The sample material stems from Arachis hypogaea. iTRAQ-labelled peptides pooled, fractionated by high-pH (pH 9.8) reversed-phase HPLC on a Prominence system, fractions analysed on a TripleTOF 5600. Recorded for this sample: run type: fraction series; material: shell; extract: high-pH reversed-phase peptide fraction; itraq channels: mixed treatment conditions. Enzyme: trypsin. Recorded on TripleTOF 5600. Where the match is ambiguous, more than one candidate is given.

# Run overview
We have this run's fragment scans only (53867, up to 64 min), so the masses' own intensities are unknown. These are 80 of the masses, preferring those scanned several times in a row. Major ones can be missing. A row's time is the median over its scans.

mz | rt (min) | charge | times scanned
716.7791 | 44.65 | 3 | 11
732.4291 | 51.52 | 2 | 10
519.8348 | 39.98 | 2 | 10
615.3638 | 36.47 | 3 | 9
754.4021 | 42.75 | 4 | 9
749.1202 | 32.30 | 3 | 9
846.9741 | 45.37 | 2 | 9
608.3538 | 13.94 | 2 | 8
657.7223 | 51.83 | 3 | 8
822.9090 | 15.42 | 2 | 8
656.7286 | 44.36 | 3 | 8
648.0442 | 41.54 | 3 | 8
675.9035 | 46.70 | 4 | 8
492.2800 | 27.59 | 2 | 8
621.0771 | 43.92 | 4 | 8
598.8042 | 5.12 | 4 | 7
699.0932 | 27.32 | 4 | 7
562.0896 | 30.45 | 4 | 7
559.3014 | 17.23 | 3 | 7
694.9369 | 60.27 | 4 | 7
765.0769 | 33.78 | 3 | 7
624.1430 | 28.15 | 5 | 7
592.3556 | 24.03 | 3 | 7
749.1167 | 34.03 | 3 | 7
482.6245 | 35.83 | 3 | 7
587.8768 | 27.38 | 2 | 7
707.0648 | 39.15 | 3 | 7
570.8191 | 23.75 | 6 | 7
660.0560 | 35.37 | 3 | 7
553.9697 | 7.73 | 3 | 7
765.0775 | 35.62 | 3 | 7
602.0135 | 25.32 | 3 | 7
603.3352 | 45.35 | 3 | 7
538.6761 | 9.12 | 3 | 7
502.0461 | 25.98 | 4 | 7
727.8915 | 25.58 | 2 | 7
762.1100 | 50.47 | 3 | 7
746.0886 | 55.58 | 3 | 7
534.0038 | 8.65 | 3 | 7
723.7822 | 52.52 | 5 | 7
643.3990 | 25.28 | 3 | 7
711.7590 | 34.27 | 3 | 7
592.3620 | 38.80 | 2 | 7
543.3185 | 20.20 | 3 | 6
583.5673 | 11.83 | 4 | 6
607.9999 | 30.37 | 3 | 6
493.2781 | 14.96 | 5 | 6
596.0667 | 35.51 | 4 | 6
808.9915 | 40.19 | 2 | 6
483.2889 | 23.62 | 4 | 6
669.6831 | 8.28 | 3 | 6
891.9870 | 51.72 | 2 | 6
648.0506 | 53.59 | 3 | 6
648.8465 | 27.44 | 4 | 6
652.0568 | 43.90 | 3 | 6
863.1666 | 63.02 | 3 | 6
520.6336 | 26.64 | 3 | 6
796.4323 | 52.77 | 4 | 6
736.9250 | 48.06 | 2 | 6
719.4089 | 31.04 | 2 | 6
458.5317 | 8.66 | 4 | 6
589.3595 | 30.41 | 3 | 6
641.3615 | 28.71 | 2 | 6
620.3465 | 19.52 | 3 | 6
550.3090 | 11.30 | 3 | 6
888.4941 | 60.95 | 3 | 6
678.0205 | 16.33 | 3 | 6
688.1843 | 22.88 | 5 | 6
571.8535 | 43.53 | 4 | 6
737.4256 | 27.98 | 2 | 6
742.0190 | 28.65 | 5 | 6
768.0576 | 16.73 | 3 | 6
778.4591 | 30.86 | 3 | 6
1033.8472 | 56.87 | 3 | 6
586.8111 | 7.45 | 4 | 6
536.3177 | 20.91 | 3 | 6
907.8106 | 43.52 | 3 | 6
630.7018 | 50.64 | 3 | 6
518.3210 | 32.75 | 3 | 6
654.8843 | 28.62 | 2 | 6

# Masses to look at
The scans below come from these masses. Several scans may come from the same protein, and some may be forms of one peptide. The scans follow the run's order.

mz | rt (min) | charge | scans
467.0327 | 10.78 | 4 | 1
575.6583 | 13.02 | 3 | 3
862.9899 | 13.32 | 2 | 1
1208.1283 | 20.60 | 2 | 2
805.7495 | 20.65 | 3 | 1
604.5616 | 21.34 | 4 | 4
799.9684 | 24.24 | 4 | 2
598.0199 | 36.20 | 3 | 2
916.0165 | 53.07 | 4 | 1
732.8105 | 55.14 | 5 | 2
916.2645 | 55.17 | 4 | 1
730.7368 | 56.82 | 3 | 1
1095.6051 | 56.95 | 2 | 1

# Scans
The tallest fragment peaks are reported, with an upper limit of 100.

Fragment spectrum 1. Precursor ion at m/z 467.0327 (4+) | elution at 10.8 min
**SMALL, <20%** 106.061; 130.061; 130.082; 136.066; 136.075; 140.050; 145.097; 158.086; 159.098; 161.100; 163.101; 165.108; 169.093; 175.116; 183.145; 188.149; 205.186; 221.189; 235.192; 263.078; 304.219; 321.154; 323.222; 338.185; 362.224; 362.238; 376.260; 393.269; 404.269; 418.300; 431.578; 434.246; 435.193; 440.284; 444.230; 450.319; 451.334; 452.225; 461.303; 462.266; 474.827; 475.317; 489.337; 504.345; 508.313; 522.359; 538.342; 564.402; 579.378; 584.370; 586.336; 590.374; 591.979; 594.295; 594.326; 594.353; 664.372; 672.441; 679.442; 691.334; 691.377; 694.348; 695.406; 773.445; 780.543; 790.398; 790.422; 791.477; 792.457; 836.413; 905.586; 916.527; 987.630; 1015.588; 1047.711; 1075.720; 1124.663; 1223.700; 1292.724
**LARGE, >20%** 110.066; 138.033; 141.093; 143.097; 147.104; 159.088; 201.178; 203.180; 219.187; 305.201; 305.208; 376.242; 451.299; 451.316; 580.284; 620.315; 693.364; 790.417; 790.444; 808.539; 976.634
Possible identities:
1) [iTRAQ8plex]-AK[iTRAQ8plex]PAVPLGANYR (very strong)
Matched peaks: 580.284 is y5+; 808.539 is b2+; 976.634 is b4+; 693.364 is y6+; 175.116 is y1+; 1075.720 is b5+; 790.422 is y7+; 136.075 is immonium Y; 338.185 is y2+; 1047.711 is a5+; 780.543 is a2+; 452.225 is y3+; 905.586 is b3+; 321.154 is y2-NH3+; 435.193 is y3-NH3+

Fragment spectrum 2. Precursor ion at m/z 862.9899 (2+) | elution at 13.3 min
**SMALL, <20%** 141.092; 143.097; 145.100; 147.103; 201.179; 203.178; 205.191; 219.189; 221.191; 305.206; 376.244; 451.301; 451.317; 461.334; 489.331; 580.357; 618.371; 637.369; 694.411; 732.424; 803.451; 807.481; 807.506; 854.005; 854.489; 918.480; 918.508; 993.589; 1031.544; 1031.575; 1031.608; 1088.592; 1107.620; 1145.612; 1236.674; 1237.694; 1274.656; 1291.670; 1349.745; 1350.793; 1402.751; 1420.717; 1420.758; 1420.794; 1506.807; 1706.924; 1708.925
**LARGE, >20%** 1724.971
Possible identities:
1) [iTRAQ8plex]-ALENADLGGEK[iTRAQ8plex] (very strong)
Matched peaks: 1724.971 is precursor+; 376.244 is b1+; 918.480 is b6+; 489.331 is b2+; 618.371 is b3+; 451.317 is y1+; 694.411 is y4+; 732.424 is b4+; 1349.745 is y10+; 803.451 is b5+; 1274.656 is b10+; 807.481 is y5+; 1088.592 is b8+; 1145.612 is b9+; 461.334 is a2+; 854.489 is precursor-NH3++; 580.357 is y2+; 1031.575 is b7+

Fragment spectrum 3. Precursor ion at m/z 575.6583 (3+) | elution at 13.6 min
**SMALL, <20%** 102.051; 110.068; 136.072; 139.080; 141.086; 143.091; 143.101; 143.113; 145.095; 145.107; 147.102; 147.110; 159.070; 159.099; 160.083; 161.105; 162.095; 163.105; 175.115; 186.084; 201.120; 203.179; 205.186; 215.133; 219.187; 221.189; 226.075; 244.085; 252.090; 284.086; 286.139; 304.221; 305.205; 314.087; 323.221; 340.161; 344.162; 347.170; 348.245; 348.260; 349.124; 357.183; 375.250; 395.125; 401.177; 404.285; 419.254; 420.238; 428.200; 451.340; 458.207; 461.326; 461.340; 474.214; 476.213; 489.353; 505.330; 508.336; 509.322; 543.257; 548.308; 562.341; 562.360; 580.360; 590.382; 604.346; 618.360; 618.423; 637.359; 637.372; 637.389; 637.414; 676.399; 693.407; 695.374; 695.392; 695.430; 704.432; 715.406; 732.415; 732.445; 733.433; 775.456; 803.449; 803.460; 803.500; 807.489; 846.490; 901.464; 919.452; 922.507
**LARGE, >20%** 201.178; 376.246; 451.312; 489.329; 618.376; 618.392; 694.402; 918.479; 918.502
Same neutral mass as scan 2, in a different charge state and at about the same time. Recurring here: scan 2's b3+, b4+, b5+, b6+, y1+, y2+, y4+ and y5+.
Possible identities:
1) [iTRAQ8plex]-ALENADLGGEK[iTRAQ8plex] (very strong)
Matched peaks: 376.246 is b1+; 451.312 is y1+; 694.402 is y4+; 918.479 is b6+; 489.329 is b2+; 618.376 is b3+; 732.415 is b4+; 580.360 is y2+; 637.389 is y3+; 901.464 is b6-NH3+; 286.139 is internal DLG; 775.456 is a5+; 807.489 is y5+; 803.460 is b5+; 461.340 is a2+; 922.507 is y6+; 562.341 is y2-H2O+; 590.382 is a3+; 715.406 is b4-NH3+; 676.399 is y4-H2O+; 348.260 is a1+

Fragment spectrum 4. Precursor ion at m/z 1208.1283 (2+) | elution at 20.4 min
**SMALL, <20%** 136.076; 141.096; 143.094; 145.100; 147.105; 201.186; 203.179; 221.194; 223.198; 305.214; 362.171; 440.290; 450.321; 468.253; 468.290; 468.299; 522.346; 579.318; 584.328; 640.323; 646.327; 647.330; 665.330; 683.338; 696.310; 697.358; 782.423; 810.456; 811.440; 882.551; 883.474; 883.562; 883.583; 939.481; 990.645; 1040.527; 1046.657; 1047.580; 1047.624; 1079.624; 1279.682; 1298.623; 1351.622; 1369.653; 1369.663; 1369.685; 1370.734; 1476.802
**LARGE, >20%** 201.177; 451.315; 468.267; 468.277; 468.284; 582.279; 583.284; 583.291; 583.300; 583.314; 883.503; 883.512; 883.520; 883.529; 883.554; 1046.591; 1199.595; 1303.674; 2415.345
Possible identities:
1) [iTRAQ8plex]-YN[Deamidated]GGLETEEAYPYTAK[iTRAQ8plex] (very strong)
Matched peaks: 583.300 is b2+; 451.315 is y1+; 883.520 is y5+; 1046.591 is y6+; 468.277 is b1+; 1199.595 is precursor-NH3++; 522.346 is y2+; 939.481 is b6+; 1298.623 is b9+; 1369.653 is b10+; 305.214 is intact tag; 440.290 is a1+; 697.358 is b4+; 1040.527 is b7+; 136.076 is immonium Y; 362.171 is internal PYT; 640.323 is b3+; 1351.622 is b10-H2O+

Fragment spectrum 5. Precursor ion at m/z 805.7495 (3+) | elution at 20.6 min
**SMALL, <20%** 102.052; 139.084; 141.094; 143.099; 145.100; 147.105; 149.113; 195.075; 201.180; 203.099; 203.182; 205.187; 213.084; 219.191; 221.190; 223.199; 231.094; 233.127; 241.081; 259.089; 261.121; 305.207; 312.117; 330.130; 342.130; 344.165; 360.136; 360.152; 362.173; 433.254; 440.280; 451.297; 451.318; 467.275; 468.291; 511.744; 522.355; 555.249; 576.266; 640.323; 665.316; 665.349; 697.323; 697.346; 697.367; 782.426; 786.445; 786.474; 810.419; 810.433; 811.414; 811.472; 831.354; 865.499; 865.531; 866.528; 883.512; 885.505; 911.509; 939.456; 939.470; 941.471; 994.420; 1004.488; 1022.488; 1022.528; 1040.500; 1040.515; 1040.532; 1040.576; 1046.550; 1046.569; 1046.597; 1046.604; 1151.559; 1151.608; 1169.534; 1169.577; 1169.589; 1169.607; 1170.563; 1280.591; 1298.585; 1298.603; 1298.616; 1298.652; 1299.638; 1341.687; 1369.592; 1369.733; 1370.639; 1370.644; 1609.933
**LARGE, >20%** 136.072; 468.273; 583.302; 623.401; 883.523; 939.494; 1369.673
The same neutral mass as scan 4, at another charge and at about the same time. The peaks in common include that scan's b4+, b6+, b7+, b9+, y1+, y2+, y5+ and y6+.
Possible identities:
1) [iTRAQ8plex]-YN[Deamidated]GGLETEEAYPYTAK[iTRAQ8plex] (very strong)
Matched peaks: 883.523 is y5+; 623.401 is y3+; 468.273 is b1+; 583.302 is b2+; 810.433 is b5+; 451.318 is y1+; 522.355 is y2+; 233.127 is internal YP-CO; 1151.559 is b8-H2O+; 786.474 is y4+; 261.121 is internal YP; 1046.569 is y6+; 1298.603 is b9+; 1040.515 is b7+; 433.254 is y5-H2O++; 440.280 is a1+; 1280.591 is b9-H2O+; 362.173 is internal PYT; 697.346 is b4+; 640.323 is b3+; 939.470 is b6+; 330.130 is internal EEA; 865.499 is y5-H2O+; 312.117 is internal EEA-H2O

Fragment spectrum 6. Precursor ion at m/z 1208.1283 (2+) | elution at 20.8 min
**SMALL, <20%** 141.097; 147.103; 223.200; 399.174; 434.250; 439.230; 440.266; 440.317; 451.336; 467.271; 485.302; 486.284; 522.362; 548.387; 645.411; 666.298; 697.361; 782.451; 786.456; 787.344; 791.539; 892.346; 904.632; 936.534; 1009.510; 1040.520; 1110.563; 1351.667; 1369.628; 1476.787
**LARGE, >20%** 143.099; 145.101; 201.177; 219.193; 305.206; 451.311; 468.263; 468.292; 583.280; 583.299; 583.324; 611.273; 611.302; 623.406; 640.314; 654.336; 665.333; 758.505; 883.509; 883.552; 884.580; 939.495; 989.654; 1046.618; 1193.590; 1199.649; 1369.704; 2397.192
The same precursor as scan 4 and at about the same time. Shared peaks include scan 4's b2+, b3+, b7+, b10+, y1+ and y5+.
Possible identities:
1) [iTRAQ8plex]-YN[Deamidated]GGLETEEAYPYTAK[iTRAQ8plex] (very strong)
Matched peaks: 583.299 is b2+; 468.263 is b1+; 883.509 is y5+; 451.311 is y1+; 623.406 is y3+; 640.314 is b3+; 1369.628 is b10+; 522.362 is y2+; 786.456 is y4+; 1040.520 is b7+

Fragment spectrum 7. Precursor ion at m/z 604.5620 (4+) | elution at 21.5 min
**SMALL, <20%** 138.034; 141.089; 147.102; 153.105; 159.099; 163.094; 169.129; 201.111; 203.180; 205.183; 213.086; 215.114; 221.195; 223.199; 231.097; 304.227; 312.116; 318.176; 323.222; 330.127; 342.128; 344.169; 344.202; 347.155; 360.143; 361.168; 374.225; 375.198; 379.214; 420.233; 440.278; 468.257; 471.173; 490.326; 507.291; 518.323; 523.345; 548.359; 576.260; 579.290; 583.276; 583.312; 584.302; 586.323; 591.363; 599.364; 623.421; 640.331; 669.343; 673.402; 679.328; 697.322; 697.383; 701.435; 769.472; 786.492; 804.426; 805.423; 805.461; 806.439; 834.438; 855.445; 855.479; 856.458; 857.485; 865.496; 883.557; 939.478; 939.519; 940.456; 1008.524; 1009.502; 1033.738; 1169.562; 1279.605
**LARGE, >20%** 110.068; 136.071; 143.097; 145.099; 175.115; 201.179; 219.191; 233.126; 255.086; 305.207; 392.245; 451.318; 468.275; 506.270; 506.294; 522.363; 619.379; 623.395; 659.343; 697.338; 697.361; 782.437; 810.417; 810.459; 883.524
Same neutral mass as scan 5, in a different charge state. Recurring here: that scan's b3+, b4+, b5+, b6+, y1+, y2+, y3+ and y5+.
Possible identities:
1) [iTRAQ8plex]-YN[Deamidated]GGLETEEAYPYTAK[iTRAQ8plex] (very strong)
Matched peaks: 451.318 is y1+; 697.338 is b4+; 810.417 is b5+; 883.524 is y5+; 623.395 is y3+; 468.275 is b1+; 522.363 is y2+; 782.437 is a5+; 440.278 is a1+; 583.312 is b2+; 640.331 is b3+; 679.328 is b4-H2O+; 865.496 is y5-H2O+; 939.478 is b6+; 1169.562 is b8+

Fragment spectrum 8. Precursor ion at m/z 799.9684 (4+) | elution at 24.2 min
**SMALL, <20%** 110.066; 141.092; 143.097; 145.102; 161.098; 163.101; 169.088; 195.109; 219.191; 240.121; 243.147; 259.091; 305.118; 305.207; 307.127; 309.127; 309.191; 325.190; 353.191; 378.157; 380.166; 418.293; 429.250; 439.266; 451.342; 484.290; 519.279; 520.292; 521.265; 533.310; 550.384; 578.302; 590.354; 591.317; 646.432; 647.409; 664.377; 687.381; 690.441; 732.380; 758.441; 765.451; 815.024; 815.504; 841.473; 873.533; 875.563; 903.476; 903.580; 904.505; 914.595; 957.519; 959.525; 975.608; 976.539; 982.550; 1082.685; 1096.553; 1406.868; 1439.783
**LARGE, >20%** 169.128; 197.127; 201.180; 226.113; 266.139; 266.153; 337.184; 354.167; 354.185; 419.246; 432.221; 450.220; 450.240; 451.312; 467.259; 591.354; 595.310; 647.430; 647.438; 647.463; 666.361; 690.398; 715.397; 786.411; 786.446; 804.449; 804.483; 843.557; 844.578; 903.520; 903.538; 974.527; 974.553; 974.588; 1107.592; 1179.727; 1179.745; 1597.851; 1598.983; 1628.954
Possible identities:
1) [iTRAQ8plex]-NTAVNVAPQQLQPPAPSPPAAPVPVK[iTRAQ8plex] (strong)
Matched peaks: 974.553 is b7+; 647.438 is y3+; 451.312 is y1+; 804.449 is b5+; 843.557 is y5+; 1179.745 is y9+; 903.520 is b6+; 1628.954 is y14+; 337.184 is internal PPAA; 786.446 is b5-H2O+; 467.259 is internal PQQL; 1082.685 is y8+; 550.384 is y2+; 533.310 is internal PPAAPV; 914.595 is y6+; 957.519 is b7-NH3+

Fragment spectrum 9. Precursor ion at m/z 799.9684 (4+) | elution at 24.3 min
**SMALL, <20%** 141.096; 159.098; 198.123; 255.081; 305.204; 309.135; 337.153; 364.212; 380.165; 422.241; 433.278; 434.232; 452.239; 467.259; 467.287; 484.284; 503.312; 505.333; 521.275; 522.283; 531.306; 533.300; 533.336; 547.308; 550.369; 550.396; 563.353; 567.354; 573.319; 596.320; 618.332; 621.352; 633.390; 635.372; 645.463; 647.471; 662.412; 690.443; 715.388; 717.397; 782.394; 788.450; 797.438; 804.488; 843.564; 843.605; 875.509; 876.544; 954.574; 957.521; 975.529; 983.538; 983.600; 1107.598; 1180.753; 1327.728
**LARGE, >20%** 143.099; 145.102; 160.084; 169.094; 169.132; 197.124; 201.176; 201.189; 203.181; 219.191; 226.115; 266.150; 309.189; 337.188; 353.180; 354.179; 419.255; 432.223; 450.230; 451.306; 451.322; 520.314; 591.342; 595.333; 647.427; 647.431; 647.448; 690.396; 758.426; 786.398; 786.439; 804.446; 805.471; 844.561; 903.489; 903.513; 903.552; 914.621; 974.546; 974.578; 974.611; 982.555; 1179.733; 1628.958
Same precursor as scan 8 and at about the same time. Shared peaks include scan 8's b6+, b7+, y1+, y2+, y3+, y5+, y9+ and y14+.
Possible identities:
1) [iTRAQ8plex]-NTAVNVAPQQLQPPAPSPPAAPVPVK[iTRAQ8plex] (very strong)
Matched peaks: 647.448 is y3+; 266.150 is internal PPA; 450.230 is internal PPAPS; 354.179 is internal PQQ; 591.342 is b3+; 804.446 is b5+; 903.513 is b6+; 419.255 is b1+; 690.396 is b4+; 1628.958 is y14+; 786.439 is b5-H2O+; 337.188 is internal PPAA; 451.322 is y1+; 974.546 is b7+; 1179.733 is y9+; 353.180 is internal PAPS; 550.396 is y2+; 843.564 is y5+; 573.319 is b3-H2O+; 1327.728 is b10+; 533.336 is y8-NH3++; 467.259 is internal PQQL; 662.412 is a4+; 563.353 is a3+; 957.521 is b7-NH3+

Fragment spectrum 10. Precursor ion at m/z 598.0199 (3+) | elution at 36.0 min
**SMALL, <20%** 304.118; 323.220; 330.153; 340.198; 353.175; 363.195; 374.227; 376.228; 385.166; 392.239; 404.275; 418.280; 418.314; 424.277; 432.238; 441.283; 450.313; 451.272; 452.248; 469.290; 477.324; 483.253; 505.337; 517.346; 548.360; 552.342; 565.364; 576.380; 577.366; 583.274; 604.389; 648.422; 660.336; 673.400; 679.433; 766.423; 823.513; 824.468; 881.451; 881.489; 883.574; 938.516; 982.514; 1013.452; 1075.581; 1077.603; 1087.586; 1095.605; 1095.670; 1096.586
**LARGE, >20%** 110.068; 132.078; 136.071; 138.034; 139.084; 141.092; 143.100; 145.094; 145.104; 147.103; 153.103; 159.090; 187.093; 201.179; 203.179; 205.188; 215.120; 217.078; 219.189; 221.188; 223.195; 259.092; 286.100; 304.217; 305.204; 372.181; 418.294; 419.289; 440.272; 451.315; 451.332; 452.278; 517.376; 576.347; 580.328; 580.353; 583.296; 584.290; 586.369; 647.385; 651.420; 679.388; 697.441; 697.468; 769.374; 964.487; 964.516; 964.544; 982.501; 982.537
Possible identities:
1) [iTRAQ8plex]-FQVSDTLVFK[iTRAQ8plex] (strong)
Matched peaks: 451.315 is y1+; 452.278 is b1+; 651.420 is a3+; 697.468 is y3+; 964.516 is b6-H2O+; 881.451 is b5+; 1095.605 is b7+; 552.342 is a2+; 1077.603 is b7-H2O+; 982.514 is b6+

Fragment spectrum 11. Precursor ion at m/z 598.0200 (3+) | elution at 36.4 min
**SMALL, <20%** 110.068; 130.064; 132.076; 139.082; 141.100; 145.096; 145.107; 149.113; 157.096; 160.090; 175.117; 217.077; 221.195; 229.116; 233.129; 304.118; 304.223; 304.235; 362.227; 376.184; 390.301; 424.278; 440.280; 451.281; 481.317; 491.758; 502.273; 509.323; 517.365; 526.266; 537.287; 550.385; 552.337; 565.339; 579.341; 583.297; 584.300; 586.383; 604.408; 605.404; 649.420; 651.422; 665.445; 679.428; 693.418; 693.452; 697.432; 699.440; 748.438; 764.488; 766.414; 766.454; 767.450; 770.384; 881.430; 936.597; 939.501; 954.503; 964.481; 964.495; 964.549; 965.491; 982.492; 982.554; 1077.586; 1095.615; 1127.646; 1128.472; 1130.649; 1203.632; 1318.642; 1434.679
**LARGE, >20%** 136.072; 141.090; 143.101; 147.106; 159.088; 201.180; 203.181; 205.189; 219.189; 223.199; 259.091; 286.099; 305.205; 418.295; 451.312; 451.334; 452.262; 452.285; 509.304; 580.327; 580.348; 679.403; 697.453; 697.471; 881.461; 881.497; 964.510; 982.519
The same precursor as scan 10 and at about the same time. The peaks in common include scan 10's b1+, b5+, b6+, b7+, y1+ and y3+.
Possible identities:
1) [iTRAQ8plex]-FQVSDTLVFK[iTRAQ8plex] (very strong)
Matched peaks: 580.348 is b2+; 451.312 is y1+; 452.285 is b1+; 881.461 is b5+; 679.403 is b3+; 964.510 is b6-H2O+; 697.453 is y3+; 982.519 is b6+; 424.278 is a1+; 1095.615 is b7+; 552.337 is a2+; 965.491 is b6-NH3+; 651.422 is a3+; 304.118 is internal SDT; 748.438 is b4-H2O+; 766.454 is b4+; 1077.586 is b7-H2O+

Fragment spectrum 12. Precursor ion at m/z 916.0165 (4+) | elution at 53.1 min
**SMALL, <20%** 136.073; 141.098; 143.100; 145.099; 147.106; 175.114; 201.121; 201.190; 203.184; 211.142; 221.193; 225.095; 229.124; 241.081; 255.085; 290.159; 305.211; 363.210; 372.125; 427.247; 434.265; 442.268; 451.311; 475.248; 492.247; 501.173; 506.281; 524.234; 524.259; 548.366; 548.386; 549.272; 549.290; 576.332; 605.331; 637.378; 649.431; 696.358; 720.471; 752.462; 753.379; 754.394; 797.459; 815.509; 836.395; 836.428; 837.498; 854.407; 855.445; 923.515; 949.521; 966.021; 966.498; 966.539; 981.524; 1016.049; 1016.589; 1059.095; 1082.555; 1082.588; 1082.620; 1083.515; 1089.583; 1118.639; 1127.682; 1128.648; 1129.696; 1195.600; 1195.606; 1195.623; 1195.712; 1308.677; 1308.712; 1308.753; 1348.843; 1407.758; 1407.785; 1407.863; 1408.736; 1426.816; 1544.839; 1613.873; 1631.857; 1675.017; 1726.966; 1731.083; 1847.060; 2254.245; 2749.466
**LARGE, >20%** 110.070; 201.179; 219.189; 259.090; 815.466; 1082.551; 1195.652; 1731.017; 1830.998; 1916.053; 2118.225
Possible identities:
1) [iTRAQ8plex]-EDFGTIDILVHSLAN[Deamidated]GPEVTK[iTRAQ8plex]PLLETSR (very strong)
Matched peaks: 1082.551 is b7+; 815.466 is y7+; 1731.017 is y13+; 110.070 is immonium H; 1613.873 is b12-H2O+; 1544.839 is b11+; 2254.245 is y18+; 923.515 is y14++; 949.521 is b21+++; 1631.857 is b12+; 1195.623 is b8+; 837.498 is y12++; 1118.639 is y18-H2O++; 1726.966 is b13-H2O+; 797.459 is y7-H2O+; 434.265 is b1+; 1407.758 is b10+; 549.290 is b2+; 854.407 is b5+; 492.247 is y4+; 605.331 is y5+; 1059.095 is y17++; 696.358 is b3+; 1348.843 is y9+; 1308.712 is b9+; 753.379 is b4+; 966.021 is b15++; 836.395 is b5-H2O+

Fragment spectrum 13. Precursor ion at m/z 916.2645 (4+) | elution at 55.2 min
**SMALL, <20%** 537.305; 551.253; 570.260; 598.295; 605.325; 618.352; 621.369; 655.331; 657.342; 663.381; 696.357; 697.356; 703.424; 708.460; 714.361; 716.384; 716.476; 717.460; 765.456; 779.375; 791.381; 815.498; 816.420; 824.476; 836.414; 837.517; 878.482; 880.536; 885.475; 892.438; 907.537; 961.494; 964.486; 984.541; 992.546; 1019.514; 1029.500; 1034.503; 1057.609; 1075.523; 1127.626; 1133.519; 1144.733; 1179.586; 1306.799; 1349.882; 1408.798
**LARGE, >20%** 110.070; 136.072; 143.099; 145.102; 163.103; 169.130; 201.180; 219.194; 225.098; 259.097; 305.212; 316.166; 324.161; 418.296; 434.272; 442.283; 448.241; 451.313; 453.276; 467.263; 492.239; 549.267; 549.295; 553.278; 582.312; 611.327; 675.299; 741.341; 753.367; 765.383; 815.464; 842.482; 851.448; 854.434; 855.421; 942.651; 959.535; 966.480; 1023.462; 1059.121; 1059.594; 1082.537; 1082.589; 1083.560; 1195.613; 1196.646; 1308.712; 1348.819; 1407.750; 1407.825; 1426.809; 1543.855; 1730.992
Possible identities:
1) [iTRAQ8plex]-EDFGTIDILVHSLAN[Deamidated]GPEVTK[iTRAQ8plex]PLLETSR via the M+1 peak (moderate)
2) [iTRAQ8plex]-EDFGTIDILVHSLANGPEVTK[iTRAQ8plex]PLLETSR via the M+2 peak (very weak)
Either deamidation, or the instrument picked a heavier isotope.
Matched peaks (first sequence): 110.070 is immonium H; 815.464 is y7+; 1082.537 is b7+; 1308.712 is b9+; 1730.992 is y13+; 1195.613 is b8+; 305.212 is intact tag; 854.434 is b5+; 753.367 is b4+; 492.239 is y4+; 1348.819 is y9+; 1407.750 is b10+; 697.356 is b3+ M+1; 696.357 is b3+; 605.325 is y5+; 816.420 is b12++; 1127.626 is y18++; 836.414 is b5-H2O+

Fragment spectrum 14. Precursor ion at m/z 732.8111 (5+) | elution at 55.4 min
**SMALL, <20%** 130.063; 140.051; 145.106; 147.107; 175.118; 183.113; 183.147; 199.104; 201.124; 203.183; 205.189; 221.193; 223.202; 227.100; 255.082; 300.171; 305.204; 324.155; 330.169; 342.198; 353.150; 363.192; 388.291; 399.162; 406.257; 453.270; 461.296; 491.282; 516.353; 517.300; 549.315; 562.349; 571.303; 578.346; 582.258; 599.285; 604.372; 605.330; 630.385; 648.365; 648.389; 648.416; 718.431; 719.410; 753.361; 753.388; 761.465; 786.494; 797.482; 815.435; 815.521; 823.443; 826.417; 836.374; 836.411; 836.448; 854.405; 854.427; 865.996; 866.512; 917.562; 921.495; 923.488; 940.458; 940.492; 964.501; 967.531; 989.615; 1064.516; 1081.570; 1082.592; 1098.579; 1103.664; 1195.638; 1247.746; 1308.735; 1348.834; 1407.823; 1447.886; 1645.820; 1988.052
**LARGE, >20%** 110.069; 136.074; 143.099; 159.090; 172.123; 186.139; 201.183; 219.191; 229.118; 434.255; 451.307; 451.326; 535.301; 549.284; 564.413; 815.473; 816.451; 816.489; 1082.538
Against scan 12, the neutral mass is about 1.02 Da lighter. The peaks in common include that scan's b1+, b2+, b5+, b7+, b8+, y5+, y7+ and y9+.
Possible identities:
1) [iTRAQ8plex]-EDFGTIDILVHSLANGPEVTK[iTRAQ8plex]PLLETSR (very strong)
Matched peaks: 815.473 is y7+; 549.284 is b2+; 434.255 is b1+; 110.069 is immonium H; 1082.538 is b7+; 1348.834 is y9+; 605.330 is y5+; 836.411 is b5-H2O+; 1447.886 is y10+; 854.427 is b5+; 175.118 is y1+; 753.361 is b4+; 1195.638 is b8+; 406.257 is a1+; 363.192 is y3+; 453.270 is internal PLLE; 330.169 is internal TID; 1247.746 is y8+; 1098.579 is b18-NH3++; 865.996 is y13++; 1064.516 is b7-H2O+

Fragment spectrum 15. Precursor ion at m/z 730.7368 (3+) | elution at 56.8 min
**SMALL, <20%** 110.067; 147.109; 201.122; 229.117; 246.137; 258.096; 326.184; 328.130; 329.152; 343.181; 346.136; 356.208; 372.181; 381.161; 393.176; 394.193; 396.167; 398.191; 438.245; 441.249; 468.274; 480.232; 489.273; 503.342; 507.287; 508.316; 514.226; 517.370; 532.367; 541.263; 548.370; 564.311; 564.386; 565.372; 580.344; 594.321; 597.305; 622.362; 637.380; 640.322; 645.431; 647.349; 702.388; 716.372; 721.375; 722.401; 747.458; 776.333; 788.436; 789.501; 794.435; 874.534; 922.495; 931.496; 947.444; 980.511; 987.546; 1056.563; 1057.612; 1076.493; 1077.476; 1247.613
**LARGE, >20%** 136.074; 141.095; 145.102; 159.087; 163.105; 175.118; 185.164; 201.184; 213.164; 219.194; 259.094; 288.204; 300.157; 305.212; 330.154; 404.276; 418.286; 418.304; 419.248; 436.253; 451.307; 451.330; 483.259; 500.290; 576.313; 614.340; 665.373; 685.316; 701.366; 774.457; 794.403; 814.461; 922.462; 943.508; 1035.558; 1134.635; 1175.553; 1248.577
Possible identities:
1) [iTRAQ8plex]-MASAEQLVLELSNPDLR (very strong)
Matched peaks: 922.462 is b6+; 288.204 is y2+; 794.403 is b5+; 175.118 is y1+; 436.253 is b1+; 1134.635 is b8+; 305.212 is intact tag; 1035.558 is b7+; 483.259 is y4-NH3+; 500.290 is y4+; 665.373 is b4+; 576.313 is b3-H2O+; 701.366 is y6+; 594.321 is b3+; 507.287 is b2+; 1056.563 is y9+; 489.273 is b2-H2O+; 597.305 is y5-NH3+; 647.349 is b4-H2O+

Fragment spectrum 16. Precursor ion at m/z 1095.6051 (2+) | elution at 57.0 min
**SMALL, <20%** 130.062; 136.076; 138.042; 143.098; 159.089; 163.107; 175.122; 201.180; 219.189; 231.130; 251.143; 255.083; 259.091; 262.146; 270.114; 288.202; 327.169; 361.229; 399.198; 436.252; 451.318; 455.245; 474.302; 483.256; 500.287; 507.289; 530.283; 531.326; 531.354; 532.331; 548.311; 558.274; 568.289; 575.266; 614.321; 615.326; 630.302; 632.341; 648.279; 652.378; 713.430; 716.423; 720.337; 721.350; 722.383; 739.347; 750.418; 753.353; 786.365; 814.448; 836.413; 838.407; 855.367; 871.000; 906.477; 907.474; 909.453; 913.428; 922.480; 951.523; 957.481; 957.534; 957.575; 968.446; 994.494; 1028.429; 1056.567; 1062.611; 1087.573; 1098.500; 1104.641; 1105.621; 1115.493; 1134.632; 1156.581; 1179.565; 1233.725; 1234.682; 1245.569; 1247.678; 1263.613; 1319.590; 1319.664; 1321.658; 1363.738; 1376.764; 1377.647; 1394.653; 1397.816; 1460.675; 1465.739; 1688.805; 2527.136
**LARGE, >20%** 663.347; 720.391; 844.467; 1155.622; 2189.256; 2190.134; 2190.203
Same neutral mass as scan 15, at another charge and at about the same time. Shared peaks include that scan's b1+, b2+, b8+, y1+, y2+, y4+ and y9+.
Possible identities:
1) [iTRAQ8plex]-MASAEQLVLELSNPDLR (strong)
Matched peaks: 1155.622 is y10+; 436.252 is b1+; 288.202 is y2+; 1134.632 is b8+; 500.287 is y4+; 814.448 is y7+; 1056.567 is y9+; 175.122 is y1+; 1247.678 is b9+; 1376.764 is b10+; 483.256 is y4-NH3+; 614.321 is y5+; 507.289 is b2+

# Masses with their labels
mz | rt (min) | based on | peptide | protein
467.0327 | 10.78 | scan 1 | [iTRAQ8plex]-AK[iTRAQ8plex]PAVPLGANYR | Glucose-1-phosphate adenylyltransferase (A0A444YFQ5)
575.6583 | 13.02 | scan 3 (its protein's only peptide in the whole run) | [iTRAQ8plex]-ALENADLGGEK[iTRAQ8plex] | 3-oxoacyl-[acyl-carrier-protein] synthase I, chloroplastic (A0A445DMI3) (rests on one peptide)
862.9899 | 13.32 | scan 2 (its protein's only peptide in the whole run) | [iTRAQ8plex]-ALENADLGGEK[iTRAQ8plex] | 3-oxoacyl-[acyl-carrier-protein] synthase I, chloroplastic (A0A445DMI3) (rests on one peptide)
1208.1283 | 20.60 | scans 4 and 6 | [iTRAQ8plex]-YN[Deamidated]GGLETEEAYPYTAK[iTRAQ8plex] | Cysteine proteinase (A0A445EPK8)
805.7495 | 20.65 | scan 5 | [iTRAQ8plex]-YN[Deamidated]GGLETEEAYPYTAK[iTRAQ8plex] | Cysteine proteinase (A0A445EPK8)
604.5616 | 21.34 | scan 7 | [iTRAQ8plex]-YN[Deamidated]GGLETEEAYPYTAK[iTRAQ8plex] | Cysteine proteinase (A0A445EPK8)
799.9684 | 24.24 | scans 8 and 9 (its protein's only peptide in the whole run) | [iTRAQ8plex]-NTAVNVAPQQLQPPAPSPPAAPVPVK[iTRAQ8plex] | PB1 domain-containing protein (A0A444WXQ5) (rests on one peptide)
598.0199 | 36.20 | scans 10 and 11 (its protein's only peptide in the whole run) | [iTRAQ8plex]-FQVSDTLVFK[iTRAQ8plex] | Phytocyanin domain-containing protein (A0A445BYP8) (rests on one peptide)
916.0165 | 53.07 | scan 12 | [iTRAQ8plex]-EDFGTIDILVHSLAN[Deamidated]GPEVTK[iTRAQ8plex]PLLETSR | ENR1-3
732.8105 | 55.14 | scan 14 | [iTRAQ8plex]-EDFGTIDILVHSLANGPEVTK[iTRAQ8plex]PLLETSR | ENR1-3
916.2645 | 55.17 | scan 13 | [iTRAQ8plex]-EDFGTIDILVHSLAN[Deamidated]GPEVTK[iTRAQ8plex]PLLETSR via the M+1 peak (uncertain) | ENR1-3
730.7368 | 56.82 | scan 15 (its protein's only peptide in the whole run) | [iTRAQ8plex]-MASAEQLVLELSNPDLR | Cell differentiation protein (A0A445EWX6) (rests on one peptide)
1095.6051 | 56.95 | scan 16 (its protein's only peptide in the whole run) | [iTRAQ8plex]-MASAEQLVLELSNPDLR | Cell differentiation protein (A0A445EWX6) (rests on one peptide)